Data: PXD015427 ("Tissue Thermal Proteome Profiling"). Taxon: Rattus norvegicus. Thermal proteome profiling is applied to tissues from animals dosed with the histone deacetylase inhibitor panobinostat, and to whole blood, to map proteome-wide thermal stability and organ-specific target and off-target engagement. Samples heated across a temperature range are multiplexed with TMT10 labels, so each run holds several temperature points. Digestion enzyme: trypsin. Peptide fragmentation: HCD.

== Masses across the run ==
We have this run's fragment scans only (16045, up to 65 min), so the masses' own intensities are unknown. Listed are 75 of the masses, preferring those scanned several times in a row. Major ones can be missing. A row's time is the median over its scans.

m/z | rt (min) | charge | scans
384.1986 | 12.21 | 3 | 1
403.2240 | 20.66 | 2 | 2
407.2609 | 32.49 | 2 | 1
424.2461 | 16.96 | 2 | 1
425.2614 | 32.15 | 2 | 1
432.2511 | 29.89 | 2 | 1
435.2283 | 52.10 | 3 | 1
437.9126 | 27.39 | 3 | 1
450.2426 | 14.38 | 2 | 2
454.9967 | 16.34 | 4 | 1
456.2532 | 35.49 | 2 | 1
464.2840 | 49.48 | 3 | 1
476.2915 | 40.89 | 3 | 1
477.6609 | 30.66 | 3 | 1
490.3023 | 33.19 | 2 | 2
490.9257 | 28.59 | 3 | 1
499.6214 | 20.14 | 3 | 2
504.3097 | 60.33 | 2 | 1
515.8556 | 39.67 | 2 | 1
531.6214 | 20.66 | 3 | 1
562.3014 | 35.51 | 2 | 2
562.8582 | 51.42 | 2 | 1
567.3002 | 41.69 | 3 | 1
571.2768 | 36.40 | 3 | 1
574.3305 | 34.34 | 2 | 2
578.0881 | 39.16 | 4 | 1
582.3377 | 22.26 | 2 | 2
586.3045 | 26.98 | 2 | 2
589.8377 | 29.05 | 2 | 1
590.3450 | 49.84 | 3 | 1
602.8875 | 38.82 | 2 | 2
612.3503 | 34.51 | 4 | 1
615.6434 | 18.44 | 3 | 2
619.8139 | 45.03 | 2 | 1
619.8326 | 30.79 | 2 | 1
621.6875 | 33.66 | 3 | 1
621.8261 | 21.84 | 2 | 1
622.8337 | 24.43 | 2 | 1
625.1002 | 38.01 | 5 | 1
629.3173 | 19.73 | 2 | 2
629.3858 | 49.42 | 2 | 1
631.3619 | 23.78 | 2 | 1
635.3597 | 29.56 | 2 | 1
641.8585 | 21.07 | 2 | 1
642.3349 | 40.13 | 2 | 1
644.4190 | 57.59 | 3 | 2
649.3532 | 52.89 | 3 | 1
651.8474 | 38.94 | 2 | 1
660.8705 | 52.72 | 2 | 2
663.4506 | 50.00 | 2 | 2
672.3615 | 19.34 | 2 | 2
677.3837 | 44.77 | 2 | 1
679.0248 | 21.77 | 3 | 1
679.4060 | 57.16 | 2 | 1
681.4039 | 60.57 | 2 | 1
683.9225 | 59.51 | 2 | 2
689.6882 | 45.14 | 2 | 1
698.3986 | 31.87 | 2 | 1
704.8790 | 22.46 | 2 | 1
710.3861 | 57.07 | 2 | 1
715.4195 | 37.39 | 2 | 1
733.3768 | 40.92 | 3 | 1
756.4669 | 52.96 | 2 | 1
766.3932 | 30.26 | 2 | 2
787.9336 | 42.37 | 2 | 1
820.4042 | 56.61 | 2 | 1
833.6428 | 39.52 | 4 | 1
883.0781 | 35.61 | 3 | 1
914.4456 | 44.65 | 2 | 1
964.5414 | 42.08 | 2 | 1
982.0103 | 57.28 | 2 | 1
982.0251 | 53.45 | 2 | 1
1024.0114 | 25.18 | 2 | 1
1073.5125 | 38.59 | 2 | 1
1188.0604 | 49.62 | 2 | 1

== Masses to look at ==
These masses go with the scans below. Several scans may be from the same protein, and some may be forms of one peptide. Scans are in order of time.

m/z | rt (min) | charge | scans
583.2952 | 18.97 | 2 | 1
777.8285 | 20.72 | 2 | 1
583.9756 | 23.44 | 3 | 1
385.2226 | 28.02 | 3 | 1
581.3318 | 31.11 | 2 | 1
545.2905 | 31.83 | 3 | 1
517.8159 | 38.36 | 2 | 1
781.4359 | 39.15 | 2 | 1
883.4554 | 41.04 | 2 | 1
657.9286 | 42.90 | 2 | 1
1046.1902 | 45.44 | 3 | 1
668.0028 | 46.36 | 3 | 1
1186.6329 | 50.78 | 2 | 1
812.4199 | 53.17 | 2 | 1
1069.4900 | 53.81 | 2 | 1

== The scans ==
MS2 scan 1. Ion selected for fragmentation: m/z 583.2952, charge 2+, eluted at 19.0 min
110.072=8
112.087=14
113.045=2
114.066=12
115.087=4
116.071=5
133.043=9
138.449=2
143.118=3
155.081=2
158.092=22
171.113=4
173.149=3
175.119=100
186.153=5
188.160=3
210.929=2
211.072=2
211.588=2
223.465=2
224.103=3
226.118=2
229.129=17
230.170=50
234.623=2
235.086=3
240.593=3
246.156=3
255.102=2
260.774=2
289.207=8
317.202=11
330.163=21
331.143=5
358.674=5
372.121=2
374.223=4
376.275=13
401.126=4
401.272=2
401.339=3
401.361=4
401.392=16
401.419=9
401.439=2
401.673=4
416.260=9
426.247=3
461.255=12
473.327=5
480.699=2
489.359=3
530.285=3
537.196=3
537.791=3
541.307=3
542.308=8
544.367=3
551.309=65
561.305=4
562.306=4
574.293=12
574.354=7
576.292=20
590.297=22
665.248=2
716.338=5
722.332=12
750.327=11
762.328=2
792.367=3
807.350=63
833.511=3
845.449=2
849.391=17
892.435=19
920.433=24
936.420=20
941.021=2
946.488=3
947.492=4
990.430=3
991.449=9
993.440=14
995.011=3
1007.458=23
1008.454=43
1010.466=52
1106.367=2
First choice: [TMT6plex]-SGSEC[Carbamidomethyl]GLAR, almost certain, 99%
Peak assignments: 175.12 -> y1 | 246.16 -> y2 | 416.26 -> y4 | 576.29 -> y5 | 792.37 -> y7 | 849.39 -> y8 | 317.20 -> b1 | 374.22 -> b2 | 461.26 -> b3 | 590.30 -> b4 | 750.33 -> b5 | 807.35 -> b6 | 920.43 -> b7 | 158.09 -> y1-NH3 | 229.13 -> y2-NH3 | 289.21 -> a1 | 562.31 -> a4 | 722.33 -> a5 | 892.44 -> a7 | 574.29 -> precursor-H2O²⁺ | 331.14 -> internal C[Carbamidomethyl]GL | 112.09 -> R-NH3 immonium | 133.04 -> C(cam) immonium | 230.17 -> intact tag

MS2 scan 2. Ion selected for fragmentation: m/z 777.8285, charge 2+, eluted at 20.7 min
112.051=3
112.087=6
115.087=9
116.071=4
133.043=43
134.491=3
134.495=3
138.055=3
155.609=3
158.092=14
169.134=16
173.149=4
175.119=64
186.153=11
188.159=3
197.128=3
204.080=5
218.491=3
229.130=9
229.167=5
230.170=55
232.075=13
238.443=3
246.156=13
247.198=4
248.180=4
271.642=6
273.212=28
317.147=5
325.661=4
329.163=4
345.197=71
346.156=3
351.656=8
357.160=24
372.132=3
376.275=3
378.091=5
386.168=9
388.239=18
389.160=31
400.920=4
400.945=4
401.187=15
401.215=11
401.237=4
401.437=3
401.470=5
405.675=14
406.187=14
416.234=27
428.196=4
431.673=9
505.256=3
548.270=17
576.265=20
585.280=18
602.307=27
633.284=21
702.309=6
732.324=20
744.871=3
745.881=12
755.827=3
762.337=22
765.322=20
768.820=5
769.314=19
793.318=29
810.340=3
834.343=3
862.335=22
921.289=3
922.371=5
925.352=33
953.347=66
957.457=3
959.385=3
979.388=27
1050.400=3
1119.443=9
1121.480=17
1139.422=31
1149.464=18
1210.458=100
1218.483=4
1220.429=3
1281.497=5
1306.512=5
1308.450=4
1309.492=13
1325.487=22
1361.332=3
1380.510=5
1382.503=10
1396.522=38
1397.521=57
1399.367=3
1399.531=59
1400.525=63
First choice: [TMT6plex]-DAC[Carbamidomethyl]GC[Carbamidomethyl]C[Carbamidomethyl]PVC[Carbamidomethyl]AR, almost certain, 99%
Peak assignments: 175.12 -> y1 | 246.16 -> y2 | 406.19 -> y3 | 505.26 -> y4 | 602.31 -> y5 | 762.34 -> y6 | 922.37 -> y7 | 979.39 -> y8 | 1139.42 -> y9 | 1210.46 -> y10 | 345.20 -> b1 | 416.23 -> b2 | 576.27 -> b3 | 633.28 -> b4 | 793.32 -> b5 | 953.35 -> b6 | 1050.40 -> b7 | 1149.46 -> b8 | 1309.49 -> b9 | 158.09 -> y1-NH3 | 229.13 -> y2-NH3 | 389.16 -> y3-NH3 | 585.28 -> y5-NH3 | 388.24 -> a2 | 548.27 -> a3 | 765.32 -> a5 | 925.35 -> a6 | 1121.48 -> a8 | 1281.50 -> a9 | 768.82 -> precursor-H2O²⁺ | 769.31 -> precursor-NH3²⁺ | 169.13 -> internal PV-CO | 197.13 -> internal PV | 204.08 -> internal AC[Carbamidomethyl]-CO | 232.08 -> internal AC[Carbamidomethyl] | 357.16 -> internal C[Carbamidomethyl]PV | 378.09 -> internal C[Carbamidomethyl]GC[Carbamidomethyl] | 428.20 -> internal PVC[Carbamidomethyl]A | 112.09 -> R-NH3 immonium | 133.04 -> C(cam) immonium | 230.17 -> intact tag

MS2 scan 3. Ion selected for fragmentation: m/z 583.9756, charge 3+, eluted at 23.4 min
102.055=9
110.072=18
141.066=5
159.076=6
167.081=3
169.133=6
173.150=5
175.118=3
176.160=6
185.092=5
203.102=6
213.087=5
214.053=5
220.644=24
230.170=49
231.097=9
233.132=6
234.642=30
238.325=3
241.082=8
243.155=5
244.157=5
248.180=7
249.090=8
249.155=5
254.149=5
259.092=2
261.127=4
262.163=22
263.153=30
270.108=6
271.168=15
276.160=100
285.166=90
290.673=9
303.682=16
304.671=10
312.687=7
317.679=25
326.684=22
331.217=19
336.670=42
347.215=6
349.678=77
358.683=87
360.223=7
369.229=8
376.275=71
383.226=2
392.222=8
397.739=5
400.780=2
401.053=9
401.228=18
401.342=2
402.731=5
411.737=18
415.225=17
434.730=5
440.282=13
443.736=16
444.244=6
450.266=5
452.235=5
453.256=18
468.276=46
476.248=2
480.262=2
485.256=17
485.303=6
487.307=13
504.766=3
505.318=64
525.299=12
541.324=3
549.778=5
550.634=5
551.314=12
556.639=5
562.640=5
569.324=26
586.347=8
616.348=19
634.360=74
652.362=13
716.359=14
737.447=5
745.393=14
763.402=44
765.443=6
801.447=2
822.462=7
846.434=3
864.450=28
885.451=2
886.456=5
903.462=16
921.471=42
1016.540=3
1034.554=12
First choice: [TMT6plex]-THTM[Oxidation]LGTEEEK[TMT6plex], almost certain, 99%
Peak assignments: 376.28 -> y1 | 505.32 -> y2 | 634.36 -> y3 | 763.40 -> y4 | 864.45 -> y5 | 921.47 -> y6 | 1034.55 -> y7 | 331.22 -> b1 | 468.28 -> b2 | 234.64 -> b2²⁺ | 569.32 -> b3 | 285.17 -> b3²⁺ | 716.36 -> b4 | 358.68 -> b4²⁺ | 415.23 -> b5²⁺ | 886.46 -> b6 | 443.74 -> b6²⁺ | 487.31 -> y2-H2O | 244.16 -> y2-H2O²⁺ | 616.35 -> y3-H2O | 745.39 -> y4-H2O | 846.43 -> y5-H2O | 903.46 -> y6-H2O | 452.24 -> y6-H2O²⁺ | 1016.54 -> y7-H2O | 450.27 -> b2-H2O | 551.31 -> b3-H2O | 276.16 -> b3-H2O²⁺ | 652.36 -> b4-CH4SO | 349.68 -> b4-H2O²⁺ | 765.44 -> b5-CH4SO | 822.46 -> b6-CH4SO | 434.73 -> b6-H2O²⁺ | 485.26 -> b7-H2O²⁺ | 549.78 -> b8-H2O²⁺ | 440.28 -> a2 | 541.32 -> a3 | 562.64 -> precursor-CH4SO³⁺ | 141.07 -> internal GT-H2O | 159.08 -> internal GT | 203.10 -> internal TE-CO | 213.09 -> internal TE-H2O | 231.10 -> internal TE | 233.13 -> internal M[Oxidation]L-CO | 241.08 -> internal EE-H2O | 249.09 -> internal TM[Oxidation] | 259.09 -> internal EE | 261.13 -> internal M[Oxidation]L | 102.06 -> E immonium | 110.07 -> H immonium | 230.17 -> intact tag

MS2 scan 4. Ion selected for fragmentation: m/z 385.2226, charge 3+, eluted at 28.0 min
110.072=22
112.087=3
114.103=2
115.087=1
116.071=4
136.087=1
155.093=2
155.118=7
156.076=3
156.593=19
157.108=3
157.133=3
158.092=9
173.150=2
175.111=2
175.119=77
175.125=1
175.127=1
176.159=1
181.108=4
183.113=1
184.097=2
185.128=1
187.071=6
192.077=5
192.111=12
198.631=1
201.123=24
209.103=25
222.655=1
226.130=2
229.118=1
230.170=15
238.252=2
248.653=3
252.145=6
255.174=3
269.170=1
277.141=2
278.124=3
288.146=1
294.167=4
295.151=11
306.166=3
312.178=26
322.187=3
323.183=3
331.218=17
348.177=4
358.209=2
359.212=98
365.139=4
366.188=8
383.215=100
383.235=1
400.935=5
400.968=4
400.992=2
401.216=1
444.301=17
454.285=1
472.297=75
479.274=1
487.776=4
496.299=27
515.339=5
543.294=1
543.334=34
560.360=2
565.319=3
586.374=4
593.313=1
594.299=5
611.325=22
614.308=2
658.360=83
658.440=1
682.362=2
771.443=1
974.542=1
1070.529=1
First choice: [TMT6plex]-ELADIAHR, almost certain, 99%
Peak assignments: 175.12 -> y1 | 312.18 -> y2 | 156.59 -> y2²⁺ | 383.22 -> y3 | 192.11 -> y3²⁺ | 496.30 -> y4 | 248.65 -> y4²⁺ | 611.33 -> y5 | 306.17 -> y5²⁺ | 682.36 -> y6 | 359.21 -> b1 | 472.30 -> b2 | 543.33 -> b3 | 658.36 -> b4 | 771.44 -> b5 | 157.11 -> y1-H2O | 158.09 -> y1-NH3 | 294.17 -> y2-H2O | 295.15 -> y2-NH3 | 366.19 -> y3-NH3 | 479.27 -> y4-NH3 | 593.31 -> y5-H2O | 594.30 -> y5-NH3 | 454.29 -> b2-H2O | 331.22 -> a1 | 444.30 -> a2 | 515.34 -> a3 | 157.13 -> internal LA-CO | 181.11 -> internal AH-CO | 185.13 -> internal LA | 187.07 -> internal AD | 201.12 -> internal DI-CO | 209.10 -> internal AH | 229.12 -> internal DI | 322.19 -> internal IAH | 110.07 -> H immonium | 112.09 -> R-NH3 immonium | 230.17 -> intact tag

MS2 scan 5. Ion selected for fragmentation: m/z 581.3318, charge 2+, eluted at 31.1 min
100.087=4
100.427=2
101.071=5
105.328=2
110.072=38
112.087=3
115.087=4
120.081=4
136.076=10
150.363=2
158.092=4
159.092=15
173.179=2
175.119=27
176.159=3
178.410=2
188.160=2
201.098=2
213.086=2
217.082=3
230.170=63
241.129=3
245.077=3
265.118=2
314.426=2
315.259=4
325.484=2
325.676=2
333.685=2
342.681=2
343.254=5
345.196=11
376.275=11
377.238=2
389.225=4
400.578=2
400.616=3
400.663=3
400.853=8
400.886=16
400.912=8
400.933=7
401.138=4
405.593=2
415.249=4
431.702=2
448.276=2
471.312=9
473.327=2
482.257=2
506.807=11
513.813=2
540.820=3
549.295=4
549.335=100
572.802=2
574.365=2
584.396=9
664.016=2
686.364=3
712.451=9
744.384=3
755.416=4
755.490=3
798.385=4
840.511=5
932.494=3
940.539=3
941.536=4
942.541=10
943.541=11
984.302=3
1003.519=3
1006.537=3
First choice: [TMT6plex]-LQLQQM[Oxidation]R, highly likely, 90%
Peak assignments: 175.12 -> y1 | 343.25 -> b1 | 471.31 -> b2 | 584.40 -> b3 | 712.45 -> b4 | 840.51 -> b5 | 158.09 -> y1-NH3 | 755.42 -> y6-CH4SO | 315.26 -> a1 | 549.34 -> precursor-CH4SO²⁺ | 101.07 -> Q immonium | 112.09 -> R-NH3 immonium | 230.17 -> intact tag

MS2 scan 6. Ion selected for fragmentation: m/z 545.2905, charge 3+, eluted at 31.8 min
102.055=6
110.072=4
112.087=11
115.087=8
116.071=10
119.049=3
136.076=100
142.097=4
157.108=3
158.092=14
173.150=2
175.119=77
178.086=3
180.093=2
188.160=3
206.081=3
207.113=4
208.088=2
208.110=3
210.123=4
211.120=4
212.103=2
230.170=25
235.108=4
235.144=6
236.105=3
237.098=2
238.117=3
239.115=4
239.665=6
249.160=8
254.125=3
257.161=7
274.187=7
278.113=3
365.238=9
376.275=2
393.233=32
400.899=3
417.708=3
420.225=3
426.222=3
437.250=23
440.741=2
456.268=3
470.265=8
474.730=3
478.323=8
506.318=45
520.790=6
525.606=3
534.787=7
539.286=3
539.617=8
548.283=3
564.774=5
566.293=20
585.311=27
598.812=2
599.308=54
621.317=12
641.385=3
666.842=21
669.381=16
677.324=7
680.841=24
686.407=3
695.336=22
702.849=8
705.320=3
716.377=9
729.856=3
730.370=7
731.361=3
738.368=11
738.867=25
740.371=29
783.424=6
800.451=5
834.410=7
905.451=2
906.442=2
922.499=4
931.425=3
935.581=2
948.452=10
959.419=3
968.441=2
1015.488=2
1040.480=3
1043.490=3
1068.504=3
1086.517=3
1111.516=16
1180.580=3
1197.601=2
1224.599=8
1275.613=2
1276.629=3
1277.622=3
First choice: [TMT6plex]-YIYNREEYVR, almost certain, 99%
Peak assignments: 175.12 -> y1 | 274.19 -> y2 | 437.25 -> y3 | 566.29 -> y4 | 695.34 -> y5 | 426.22 -> y6²⁺ | 564.77 -> y8²⁺ | 621.32 -> y9²⁺ | 393.23 -> b1 | 506.32 -> b2 | 669.38 -> b3 | 783.42 -> b4 | 470.27 -> b5²⁺ | 534.79 -> b6²⁺ | 1197.60 -> b7 | 599.31 -> b7²⁺ | 680.84 -> b8²⁺ | 730.37 -> b9²⁺ | 157.11 -> y1-H2O | 158.09 -> y1-NH3 | 257.16 -> y2-NH3 | 420.23 -> y3-NH3 | 548.28 -> y4-H2O | 677.32 -> y5-H2O | 834.41 -> y6-NH3 | 417.71 -> y6-NH3²⁺ | 948.45 -> y7-NH3 | 474.73 -> y7-NH3²⁺ | 1111.52 -> y8-NH3 | 1224.60 -> y9-NH3 | 922.50 -> b5-NH3 | 1180.58 -> b7-NH3 | 365.24 -> a1 | 478.32 -> a2 | 641.39 -> a3 | 539.29 -> precursor-H2O³⁺ | 539.62 -> precursor-NH3³⁺ | 278.11 -> internal YN | 102.06 -> E immonium | 112.09 -> R-NH3 immonium | 136.08 -> Y immonium | 230.17 -> intact tag

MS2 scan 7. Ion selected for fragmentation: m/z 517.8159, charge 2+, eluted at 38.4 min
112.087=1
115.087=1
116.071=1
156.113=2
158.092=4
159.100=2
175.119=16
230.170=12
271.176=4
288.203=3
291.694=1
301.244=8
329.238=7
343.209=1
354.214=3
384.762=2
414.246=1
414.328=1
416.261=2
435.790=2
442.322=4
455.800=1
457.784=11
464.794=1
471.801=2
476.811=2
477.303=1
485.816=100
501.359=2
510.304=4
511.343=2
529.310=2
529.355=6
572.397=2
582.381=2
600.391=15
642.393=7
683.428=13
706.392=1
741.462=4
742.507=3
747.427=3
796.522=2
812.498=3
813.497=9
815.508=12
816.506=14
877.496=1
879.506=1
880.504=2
First choice: [TMT6plex]-VLSAM[Oxidation]IR, almost certain, 99%
Peak assignments: 175.12 -> y1 | 288.20 -> y2 | 706.39 -> y6 | 329.24 -> b1 | 442.32 -> b2 | 529.36 -> b3 | 600.39 -> b4 | 747.43 -> b5 | 158.09 -> y1-NH3 | 271.18 -> y2-NH3 | 529.31 -> y5-CH4SO | 642.39 -> y6-CH4SO | 511.34 -> b3-H2O | 582.38 -> b4-H2O | 683.43 -> b5-CH4SO | 301.24 -> a1 | 414.33 -> a2 | 501.36 -> a3 | 572.40 -> a4 | 485.82 -> precursor-CH4SO²⁺ | 112.09 -> R-NH3 immonium | 230.17 -> intact tag

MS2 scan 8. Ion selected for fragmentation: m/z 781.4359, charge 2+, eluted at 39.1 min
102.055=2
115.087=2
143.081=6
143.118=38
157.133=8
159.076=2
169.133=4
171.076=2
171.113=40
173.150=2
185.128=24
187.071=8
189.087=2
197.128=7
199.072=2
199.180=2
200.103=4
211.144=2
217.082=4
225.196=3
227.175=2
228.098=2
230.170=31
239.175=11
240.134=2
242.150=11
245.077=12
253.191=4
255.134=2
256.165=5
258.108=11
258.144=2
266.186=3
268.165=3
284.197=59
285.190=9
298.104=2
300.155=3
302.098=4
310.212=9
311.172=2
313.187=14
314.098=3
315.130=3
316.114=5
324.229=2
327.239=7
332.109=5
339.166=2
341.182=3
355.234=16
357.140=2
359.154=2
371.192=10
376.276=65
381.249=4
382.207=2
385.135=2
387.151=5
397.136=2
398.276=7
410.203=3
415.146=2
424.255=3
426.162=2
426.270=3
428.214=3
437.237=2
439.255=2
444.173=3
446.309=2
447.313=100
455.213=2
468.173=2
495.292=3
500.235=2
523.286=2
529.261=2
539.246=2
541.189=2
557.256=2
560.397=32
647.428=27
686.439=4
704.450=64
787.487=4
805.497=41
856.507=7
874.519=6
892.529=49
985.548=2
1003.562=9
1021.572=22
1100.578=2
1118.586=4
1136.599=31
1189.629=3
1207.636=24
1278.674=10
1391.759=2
First choice: GILAADESTGSIAK[TMT6plex], almost certain, 99%
Peak assignments: 376.28 -> y1 | 447.31 -> y2 | 560.40 -> y3 | 647.43 -> y4 | 704.45 -> y5 | 805.50 -> y6 | 892.53 -> y7 | 1021.57 -> y8 | 1136.60 -> y9 | 1207.64 -> y10 | 1278.67 -> y11 | 1391.76 -> y12 | 171.11 -> b2 | 284.20 -> b3 | 355.23 -> b4 | 426.27 -> b5 | 686.44 -> y5-H2O | 787.49 -> y6-H2O | 874.52 -> y7-H2O | 1003.56 -> y8-H2O | 1118.59 -> y9-H2O | 1189.63 -> y10-H2O | 266.19 -> b3-H2O | 523.29 -> b6-H2O | 143.12 -> a2 | 327.24 -> a4 | 398.28 -> a5 | 115.09 -> internal AA-CO | 143.08 -> internal AA | 157.13 -> internal LA-CO | 159.08 -> internal TG | 171.08 -> internal ST-H2O | 185.13 -> internal LA | 187.07 -> internal AD | 189.09 -> internal ST | 199.07 -> internal ES-H2O | 199.18 -> internal IL-CO | 217.08 -> internal ES | 227.18 -> internal IL | 240.13 -> internal GSI-H2O | 245.08 -> internal DE | 256.17 -> internal LAA | 258.11 -> internal AAD | 258.14 -> internal GSI | 298.10 -> internal ADE-H2O | 314.10 -> internal DES-H2O | 316.11 -> internal ADE | 332.11 -> internal DES | 371.19 -> internal LAAD | 387.15 -> internal AADE | 102.06 -> E immonium | 230.17 -> intact tag

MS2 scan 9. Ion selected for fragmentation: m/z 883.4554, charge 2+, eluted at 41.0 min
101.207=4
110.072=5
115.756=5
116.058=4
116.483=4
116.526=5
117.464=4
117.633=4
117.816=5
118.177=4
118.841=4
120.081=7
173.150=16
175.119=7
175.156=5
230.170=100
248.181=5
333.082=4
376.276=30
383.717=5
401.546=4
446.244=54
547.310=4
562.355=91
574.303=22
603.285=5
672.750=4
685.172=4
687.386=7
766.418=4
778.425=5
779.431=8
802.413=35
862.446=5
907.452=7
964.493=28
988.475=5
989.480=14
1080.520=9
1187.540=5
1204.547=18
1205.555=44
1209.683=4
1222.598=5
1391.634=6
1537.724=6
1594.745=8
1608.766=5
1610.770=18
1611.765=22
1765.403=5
First choice: [TMT6plex]-TDQLDGETDWK[TMT6plex], almost certain, 99%
Peak assignments: 376.28 -> y1 | 562.36 -> y2 | 778.43 -> y4 | 964.49 -> y6 | 446.24 -> b2 | 574.30 -> b3 | 687.39 -> b4 | 802.41 -> b5 | 988.48 -> b7 | 1204.55 -> b9 | 230.17 -> intact tag

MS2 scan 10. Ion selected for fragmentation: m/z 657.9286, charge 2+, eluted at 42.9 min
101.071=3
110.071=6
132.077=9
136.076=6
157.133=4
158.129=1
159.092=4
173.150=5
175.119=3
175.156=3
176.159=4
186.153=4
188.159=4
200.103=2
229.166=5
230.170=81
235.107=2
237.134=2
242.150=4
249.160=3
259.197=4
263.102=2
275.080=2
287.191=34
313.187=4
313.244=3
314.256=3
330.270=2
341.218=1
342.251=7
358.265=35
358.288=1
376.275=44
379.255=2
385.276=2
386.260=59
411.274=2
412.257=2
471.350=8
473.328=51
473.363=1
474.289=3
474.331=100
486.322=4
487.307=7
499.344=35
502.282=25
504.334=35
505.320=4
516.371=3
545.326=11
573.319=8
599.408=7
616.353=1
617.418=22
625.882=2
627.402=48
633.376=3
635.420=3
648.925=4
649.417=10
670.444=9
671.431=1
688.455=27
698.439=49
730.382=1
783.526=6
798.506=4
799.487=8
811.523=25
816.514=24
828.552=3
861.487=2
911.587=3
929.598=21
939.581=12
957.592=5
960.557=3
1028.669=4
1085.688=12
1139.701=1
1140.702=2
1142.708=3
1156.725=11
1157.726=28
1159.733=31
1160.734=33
First choice: [TMT6plex]-GVIQAIQK[TMT6plex], almost certain, 99%
Peak assignments: 376.28 -> y1 | 504.33 -> y2 | 617.42 -> y3 | 688.46 -> y4 | 816.51 -> y5 | 929.60 -> y6 | 1028.67 -> y7 | 287.19 -> b1 | 386.26 -> b2 | 499.34 -> b3 | 627.40 -> b4 | 698.44 -> b5 | 811.52 -> b6 | 939.58 -> b7 | 486.32 -> y2-H2O | 487.31 -> y2-NH3 | 599.41 -> y3-H2O | 670.44 -> y4-H2O | 671.43 -> y4-NH3 | 799.49 -> y5-NH3 | 259.20 -> a1 | 358.27 -> a2 | 471.35 -> a3 | 783.53 -> a6 | 911.59 -> a7 | 648.93 -> precursor-H2O²⁺ | 649.42 -> precursor-NH3²⁺ | 200.10 -> internal QA | 242.15 -> internal IQ | 313.19 -> internal IQA | 341.22 -> internal VIQ | 412.26 -> internal VIQA | 101.07 -> Q immonium | 230.17 -> intact tag

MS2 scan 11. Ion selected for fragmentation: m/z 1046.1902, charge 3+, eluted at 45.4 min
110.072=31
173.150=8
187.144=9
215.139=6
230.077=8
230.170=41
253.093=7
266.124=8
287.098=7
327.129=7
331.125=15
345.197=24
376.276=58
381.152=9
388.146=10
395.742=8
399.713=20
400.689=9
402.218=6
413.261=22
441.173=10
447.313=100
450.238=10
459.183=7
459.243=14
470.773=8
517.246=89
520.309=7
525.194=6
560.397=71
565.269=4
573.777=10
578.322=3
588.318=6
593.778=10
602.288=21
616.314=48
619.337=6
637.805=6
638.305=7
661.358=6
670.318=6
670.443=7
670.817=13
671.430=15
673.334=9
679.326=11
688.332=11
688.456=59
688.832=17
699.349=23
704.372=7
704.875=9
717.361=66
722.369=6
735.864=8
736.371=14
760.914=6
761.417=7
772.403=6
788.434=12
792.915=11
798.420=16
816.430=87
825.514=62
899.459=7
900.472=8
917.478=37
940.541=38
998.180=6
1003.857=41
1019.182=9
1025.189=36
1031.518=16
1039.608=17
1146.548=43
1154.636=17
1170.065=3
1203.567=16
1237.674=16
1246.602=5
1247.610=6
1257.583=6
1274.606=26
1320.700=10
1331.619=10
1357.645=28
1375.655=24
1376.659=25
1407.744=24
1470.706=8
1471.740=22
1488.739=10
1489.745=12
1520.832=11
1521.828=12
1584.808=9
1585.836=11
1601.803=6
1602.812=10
First choice: [TMT6plex]-DGDVTVTNDGATILSM[Oxidation]M[Oxidation]DVDHQIAK[TMT6plex], almost certain, 99%
Peak assignments: 376.28 -> y1 | 447.31 -> y2 | 560.40 -> y3 | 688.46 -> y4 | 825.51 -> y5 | 413.26 -> y5²⁺ | 940.54 -> y6 | 470.77 -> y6²⁺ | 1039.61 -> y7 | 520.31 -> y7²⁺ | 1154.64 -> y8 | 345.20 -> b1 | 402.22 -> b2 | 517.25 -> b3 | 616.31 -> b4 | 717.36 -> b5 | 816.43 -> b6 | 917.48 -> b7 | 1031.52 -> b8 | 1146.55 -> b9 | 1203.57 -> b10 | 1274.61 -> b11 | 1375.66 -> b12 | 1488.74 -> b13 | 670.44 -> y4-H2O | 671.43 -> y4-NH3 | 1237.67 -> y9-CH4SO | 1471.74 -> y11-CH4SO | 699.35 -> b5-H2O | 798.42 -> b6-H2O | 899.46 -> b7-H2O | 1257.58 -> b11-NH3 | 1357.65 -> b12-H2O | 1584.81 -> b14-NH3 | 588.32 -> a4 | 788.43 -> a6 | 187.14 -> internal TI-CO | 215.14 -> internal TI | 230.08 -> internal ND | 253.09 -> internal DH | 266.12 -> internal HQ | 287.10 -> internal NDG | 331.13 -> internal TND | 381.15 -> internal DHQ | 388.15 -> internal TNDG | 110.07 -> H immonium | 230.17 -> intact tag | 1376.66 -> b12 M+1 | 1489.75 -> b13 M+1

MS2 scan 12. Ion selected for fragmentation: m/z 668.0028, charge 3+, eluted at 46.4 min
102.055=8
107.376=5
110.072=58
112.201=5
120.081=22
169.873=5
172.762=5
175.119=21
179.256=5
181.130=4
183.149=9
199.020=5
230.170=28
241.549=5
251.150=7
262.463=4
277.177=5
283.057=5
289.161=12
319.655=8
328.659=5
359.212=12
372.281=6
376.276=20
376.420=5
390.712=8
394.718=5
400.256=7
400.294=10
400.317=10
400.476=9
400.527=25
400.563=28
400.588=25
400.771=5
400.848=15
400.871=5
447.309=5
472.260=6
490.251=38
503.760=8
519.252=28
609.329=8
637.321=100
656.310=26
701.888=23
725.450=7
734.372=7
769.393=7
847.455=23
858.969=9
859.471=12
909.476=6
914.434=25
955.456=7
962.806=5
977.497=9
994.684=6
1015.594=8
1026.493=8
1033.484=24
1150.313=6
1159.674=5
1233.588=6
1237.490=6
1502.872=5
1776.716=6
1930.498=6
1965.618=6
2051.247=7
First choice: [TMT6plex]-EMFPIEAGEIHTENR, almost certain, 99%
Peak assignments: 175.12 -> y1 | 289.16 -> y2 | 519.25 -> y4 | 656.31 -> y5 | 328.66 -> y5²⁺ | 769.39 -> y6 | 955.46 -> y8 | 1026.49 -> y9 | 359.21 -> b1 | 490.25 -> b2 | 637.32 -> b3 | 734.37 -> b4 | 847.46 -> b5 | 1233.59 -> b9 | 914.43 -> b14²⁺ | 319.66 -> y5-H2O²⁺ | 609.33 -> a3 | 251.15 -> internal IH | 102.06 -> E immonium | 110.07 -> H immonium | 120.08 -> F immonium | 230.17 -> intact tag

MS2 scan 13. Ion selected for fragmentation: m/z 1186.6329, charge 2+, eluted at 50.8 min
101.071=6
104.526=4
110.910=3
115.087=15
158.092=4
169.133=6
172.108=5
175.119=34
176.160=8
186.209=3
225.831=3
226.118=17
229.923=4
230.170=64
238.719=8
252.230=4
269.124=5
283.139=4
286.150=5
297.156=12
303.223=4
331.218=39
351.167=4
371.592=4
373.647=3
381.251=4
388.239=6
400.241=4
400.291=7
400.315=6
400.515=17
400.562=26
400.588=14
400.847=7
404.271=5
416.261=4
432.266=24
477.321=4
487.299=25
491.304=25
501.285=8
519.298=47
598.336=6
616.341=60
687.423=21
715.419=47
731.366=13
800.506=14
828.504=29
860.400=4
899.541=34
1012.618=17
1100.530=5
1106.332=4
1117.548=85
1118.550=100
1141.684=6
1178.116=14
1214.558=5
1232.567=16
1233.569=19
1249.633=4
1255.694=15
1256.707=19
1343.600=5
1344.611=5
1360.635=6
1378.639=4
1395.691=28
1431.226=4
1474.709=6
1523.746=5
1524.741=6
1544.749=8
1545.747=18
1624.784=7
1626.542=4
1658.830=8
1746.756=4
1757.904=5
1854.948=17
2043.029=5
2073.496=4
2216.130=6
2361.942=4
First choice: [TMT6plex]-TTSPVIALQN[Deamidated]GLSEDEALQR, almost certain, 99%
Peak assignments: 175.12 -> y1 | 416.26 -> y3 | 487.30 -> y4 | 731.37 -> y6 | 1117.55 -> y10 | 1232.57 -> y11 | 1360.64 -> y12 | 1544.75 -> y14 | 331.22 -> b1 | 432.27 -> b2 | 519.30 -> b3 | 715.42 -> b5 | 828.50 -> b6 | 899.54 -> b7 | 1012.62 -> b8 | 158.09 -> y1-NH3 | 286.15 -> y2-NH3 | 1100.53 -> y10-NH3 | 1214.56 -> y11-H2O | 1343.60 -> y12-NH3 | 501.29 -> b3-H2O | 598.34 -> b4-H2O | 303.22 -> a1 | 404.27 -> a2 | 491.30 -> a3 | 687.42 -> a5 | 800.51 -> a6 | 1178.12 -> precursor-NH3²⁺ | 381.25 -> internal PVIA | 101.07 -> Q immonium | 230.17 -> intact tag | 1118.55 -> y10 M+1 | 1233.57 -> y11 M+1 | 1344.61 -> y12-NH3 M+1

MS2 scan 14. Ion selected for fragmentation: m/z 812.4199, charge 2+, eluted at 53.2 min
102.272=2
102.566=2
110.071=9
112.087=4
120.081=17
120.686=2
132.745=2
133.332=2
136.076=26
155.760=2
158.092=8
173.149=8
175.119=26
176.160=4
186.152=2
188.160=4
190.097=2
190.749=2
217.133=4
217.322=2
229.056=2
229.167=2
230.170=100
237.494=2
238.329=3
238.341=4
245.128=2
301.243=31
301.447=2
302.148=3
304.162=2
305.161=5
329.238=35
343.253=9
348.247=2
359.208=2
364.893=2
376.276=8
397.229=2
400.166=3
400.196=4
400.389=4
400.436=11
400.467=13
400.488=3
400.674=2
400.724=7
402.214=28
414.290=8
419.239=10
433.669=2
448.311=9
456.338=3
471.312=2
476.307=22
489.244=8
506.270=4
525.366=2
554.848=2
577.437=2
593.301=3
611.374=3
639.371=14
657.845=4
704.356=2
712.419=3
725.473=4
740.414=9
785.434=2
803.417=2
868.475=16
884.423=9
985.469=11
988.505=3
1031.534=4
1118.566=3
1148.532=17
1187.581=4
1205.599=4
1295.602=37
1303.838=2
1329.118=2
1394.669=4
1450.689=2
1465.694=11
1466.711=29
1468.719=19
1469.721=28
First choice: [TMT6plex]-VFYTAGYSSPFR, almost certain, 99%
Peak assignments: 175.12 -> y1 | 419.24 -> y3 | 506.27 -> y4 | 593.30 -> y5 | 884.42 -> y8 | 985.47 -> y9 | 1148.53 -> y10 | 1295.60 -> y11 | 329.24 -> b1 | 476.31 -> b2 | 639.37 -> b3 | 740.41 -> b4 | 868.48 -> b6 | 1031.53 -> b7 | 1118.57 -> b8 | 1205.60 -> b9 | 158.09 -> y1-NH3 | 305.16 -> y2-NH3 | 402.21 -> y3-NH3 | 489.24 -> y4-NH3 | 1187.58 -> b9-H2O | 301.24 -> a1 | 448.31 -> a2 | 611.37 -> a3 | 712.42 -> a4 | 803.42 -> precursor-H2O²⁺ | 217.13 -> internal PF-CO | 245.13 -> internal PF | 112.09 -> R-NH3 immonium | 120.08 -> F immonium | 136.08 -> Y immonium | 230.17 -> intact tag

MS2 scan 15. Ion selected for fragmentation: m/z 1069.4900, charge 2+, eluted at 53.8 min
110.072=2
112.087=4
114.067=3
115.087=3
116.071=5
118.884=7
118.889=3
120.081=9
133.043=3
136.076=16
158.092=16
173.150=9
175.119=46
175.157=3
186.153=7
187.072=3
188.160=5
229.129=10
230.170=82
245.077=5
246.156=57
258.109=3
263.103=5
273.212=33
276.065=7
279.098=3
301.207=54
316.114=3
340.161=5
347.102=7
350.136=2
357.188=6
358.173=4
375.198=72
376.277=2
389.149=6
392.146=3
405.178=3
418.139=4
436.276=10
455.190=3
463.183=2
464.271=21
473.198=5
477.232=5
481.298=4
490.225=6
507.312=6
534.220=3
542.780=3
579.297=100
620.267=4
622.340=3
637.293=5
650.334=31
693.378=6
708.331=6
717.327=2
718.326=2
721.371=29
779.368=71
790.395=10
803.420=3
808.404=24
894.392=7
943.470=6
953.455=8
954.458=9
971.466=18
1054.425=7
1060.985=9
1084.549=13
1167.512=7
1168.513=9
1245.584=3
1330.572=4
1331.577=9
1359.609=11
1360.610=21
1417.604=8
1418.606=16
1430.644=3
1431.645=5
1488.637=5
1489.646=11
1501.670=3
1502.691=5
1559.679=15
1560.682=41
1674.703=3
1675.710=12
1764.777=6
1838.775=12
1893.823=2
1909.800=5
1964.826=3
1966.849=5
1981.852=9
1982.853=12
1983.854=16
First choice: [TMT6plex]-AYDAASYLC[Carbamidomethyl]DAAFDEAR, almost certain, 99%
Peak assignments: 175.12 -> y1 | 246.16 -> y2 | 375.20 -> y3 | 490.23 -> y4 | 637.29 -> y5 | 708.33 -> y6 | 779.37 -> y7 | 894.39 -> y8 | 1054.43 -> y9 | 1167.51 -> y10 | 1330.57 -> y11 | 1417.60 -> y12 | 1488.64 -> y13 | 1559.68 -> y14 | 1674.70 -> y15 | 301.21 -> b1 | 464.27 -> b2 | 579.30 -> b3 | 650.33 -> b4 | 721.37 -> b5 | 808.40 -> b6 | 971.47 -> b7 | 1084.55 -> b8 | 1359.61 -> b10 | 1430.64 -> b11 | 1501.67 -> b12 | 158.09 -> y1-NH3 | 229.13 -> y2-NH3 | 357.19 -> y3-H2O | 358.17 -> y3-NH3 | 473.20 -> y4-NH3 | 620.27 -> y5-NH3 | 790.40 -> b6-H2O | 953.46 -> b7-H2O | 273.21 -> a1 | 436.28 -> a2 | 622.34 -> a4 | 693.38 -> a5 | 943.47 -> a7 | 187.07 -> internal DA | 245.08 -> internal DE | 258.11 -> internal DAA | 263.10 -> internal FD | 276.07 -> internal C[Carbamidomethyl]D | 279.10 -> internal YD | 316.11 -> internal DEA | 347.10 -> internal C[Carbamidomethyl]DA | 350.14 -> internal YDA | 389.15 -> internal LC[Carbamidomethyl]D | 392.15 -> internal FDE | 405.18 -> internal DAAF | 418.14 -> internal C[Carbamidomethyl]DAA | 463.18 -> internal AFDE | 112.09 -> R-NH3 immonium | 120.08 -> F immonium | 133.04 -> C(cam) immonium | 136.08 -> Y immonium | 230.17 -> intact tag | 954.46 -> b7-H2O M+1 | 1168.51 -> y10 M+1 | 1431.65 -> b11 M+1

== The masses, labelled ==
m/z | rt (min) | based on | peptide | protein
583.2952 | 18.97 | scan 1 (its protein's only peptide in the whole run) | [TMT6plex]-SGSEC[Carbamidomethyl]GLAR | Adamtsl2 (rests on one peptide)
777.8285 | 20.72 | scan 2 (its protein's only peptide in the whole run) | [TMT6plex]-DAC[Carbamidomethyl]GC[Carbamidomethyl]C[Carbamidomethyl]PVC[Carbamidomethyl]AR | Igfbp7 (rests on one peptide)
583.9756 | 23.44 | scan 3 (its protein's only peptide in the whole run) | [TMT6plex]-THTM[Oxidation]LGTEEEK[TMT6plex] | Washc1 (rests on one peptide)
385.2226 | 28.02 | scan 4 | [TMT6plex]-ELADIAHR | Aldoa
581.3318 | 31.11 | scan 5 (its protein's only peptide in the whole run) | [TMT6plex]-LQLQQM[Oxidation]R | Etl4 (rests on one peptide)
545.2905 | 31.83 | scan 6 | [TMT6plex]-YIYNREEYVR | RT1-Bb
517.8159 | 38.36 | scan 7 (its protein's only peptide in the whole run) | [TMT6plex]-VLSAM[Oxidation]IR | Dnph1 (rests on one peptide)
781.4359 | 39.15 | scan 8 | GILAADESTGSIAK[TMT6plex] | Aldoa
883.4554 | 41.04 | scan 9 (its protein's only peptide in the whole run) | [TMT6plex]-TDQLDGETDWK[TMT6plex] | Atp9b (rests on one peptide)
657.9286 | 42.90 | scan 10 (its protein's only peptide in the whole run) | [TMT6plex]-GVIQAIQK[TMT6plex] | Rtn4 (rests on one peptide)
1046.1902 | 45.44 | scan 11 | [TMT6plex]-DGDVTVTNDGATILSM[Oxidation]M[Oxidation]DVDHQIAK[TMT6plex] | Cct5
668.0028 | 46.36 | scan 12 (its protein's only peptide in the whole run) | [TMT6plex]-EMFPIEAGEIHTENR | Ncf1 (rests on one peptide)
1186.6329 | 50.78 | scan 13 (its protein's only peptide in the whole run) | [TMT6plex]-TTSPVIALQN[Deamidated]GLSEDEALQR | Zfand2b (rests on one peptide)
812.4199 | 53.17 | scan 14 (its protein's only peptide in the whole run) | [TMT6plex]-VFYTAGYSSPFR | Hebp2 (rests on one peptide)
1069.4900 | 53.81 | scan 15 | [TMT6plex]-AYDAASYLC[Carbamidomethyl]DAAFDEAR | Tmpo

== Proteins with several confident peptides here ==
- Scans 4 and 8: 2 peptides of Fructose-bisphosphate aldolase A (Aldoa, P05065). These scans cover residues 15-22 and 29-42 of its 364 residues.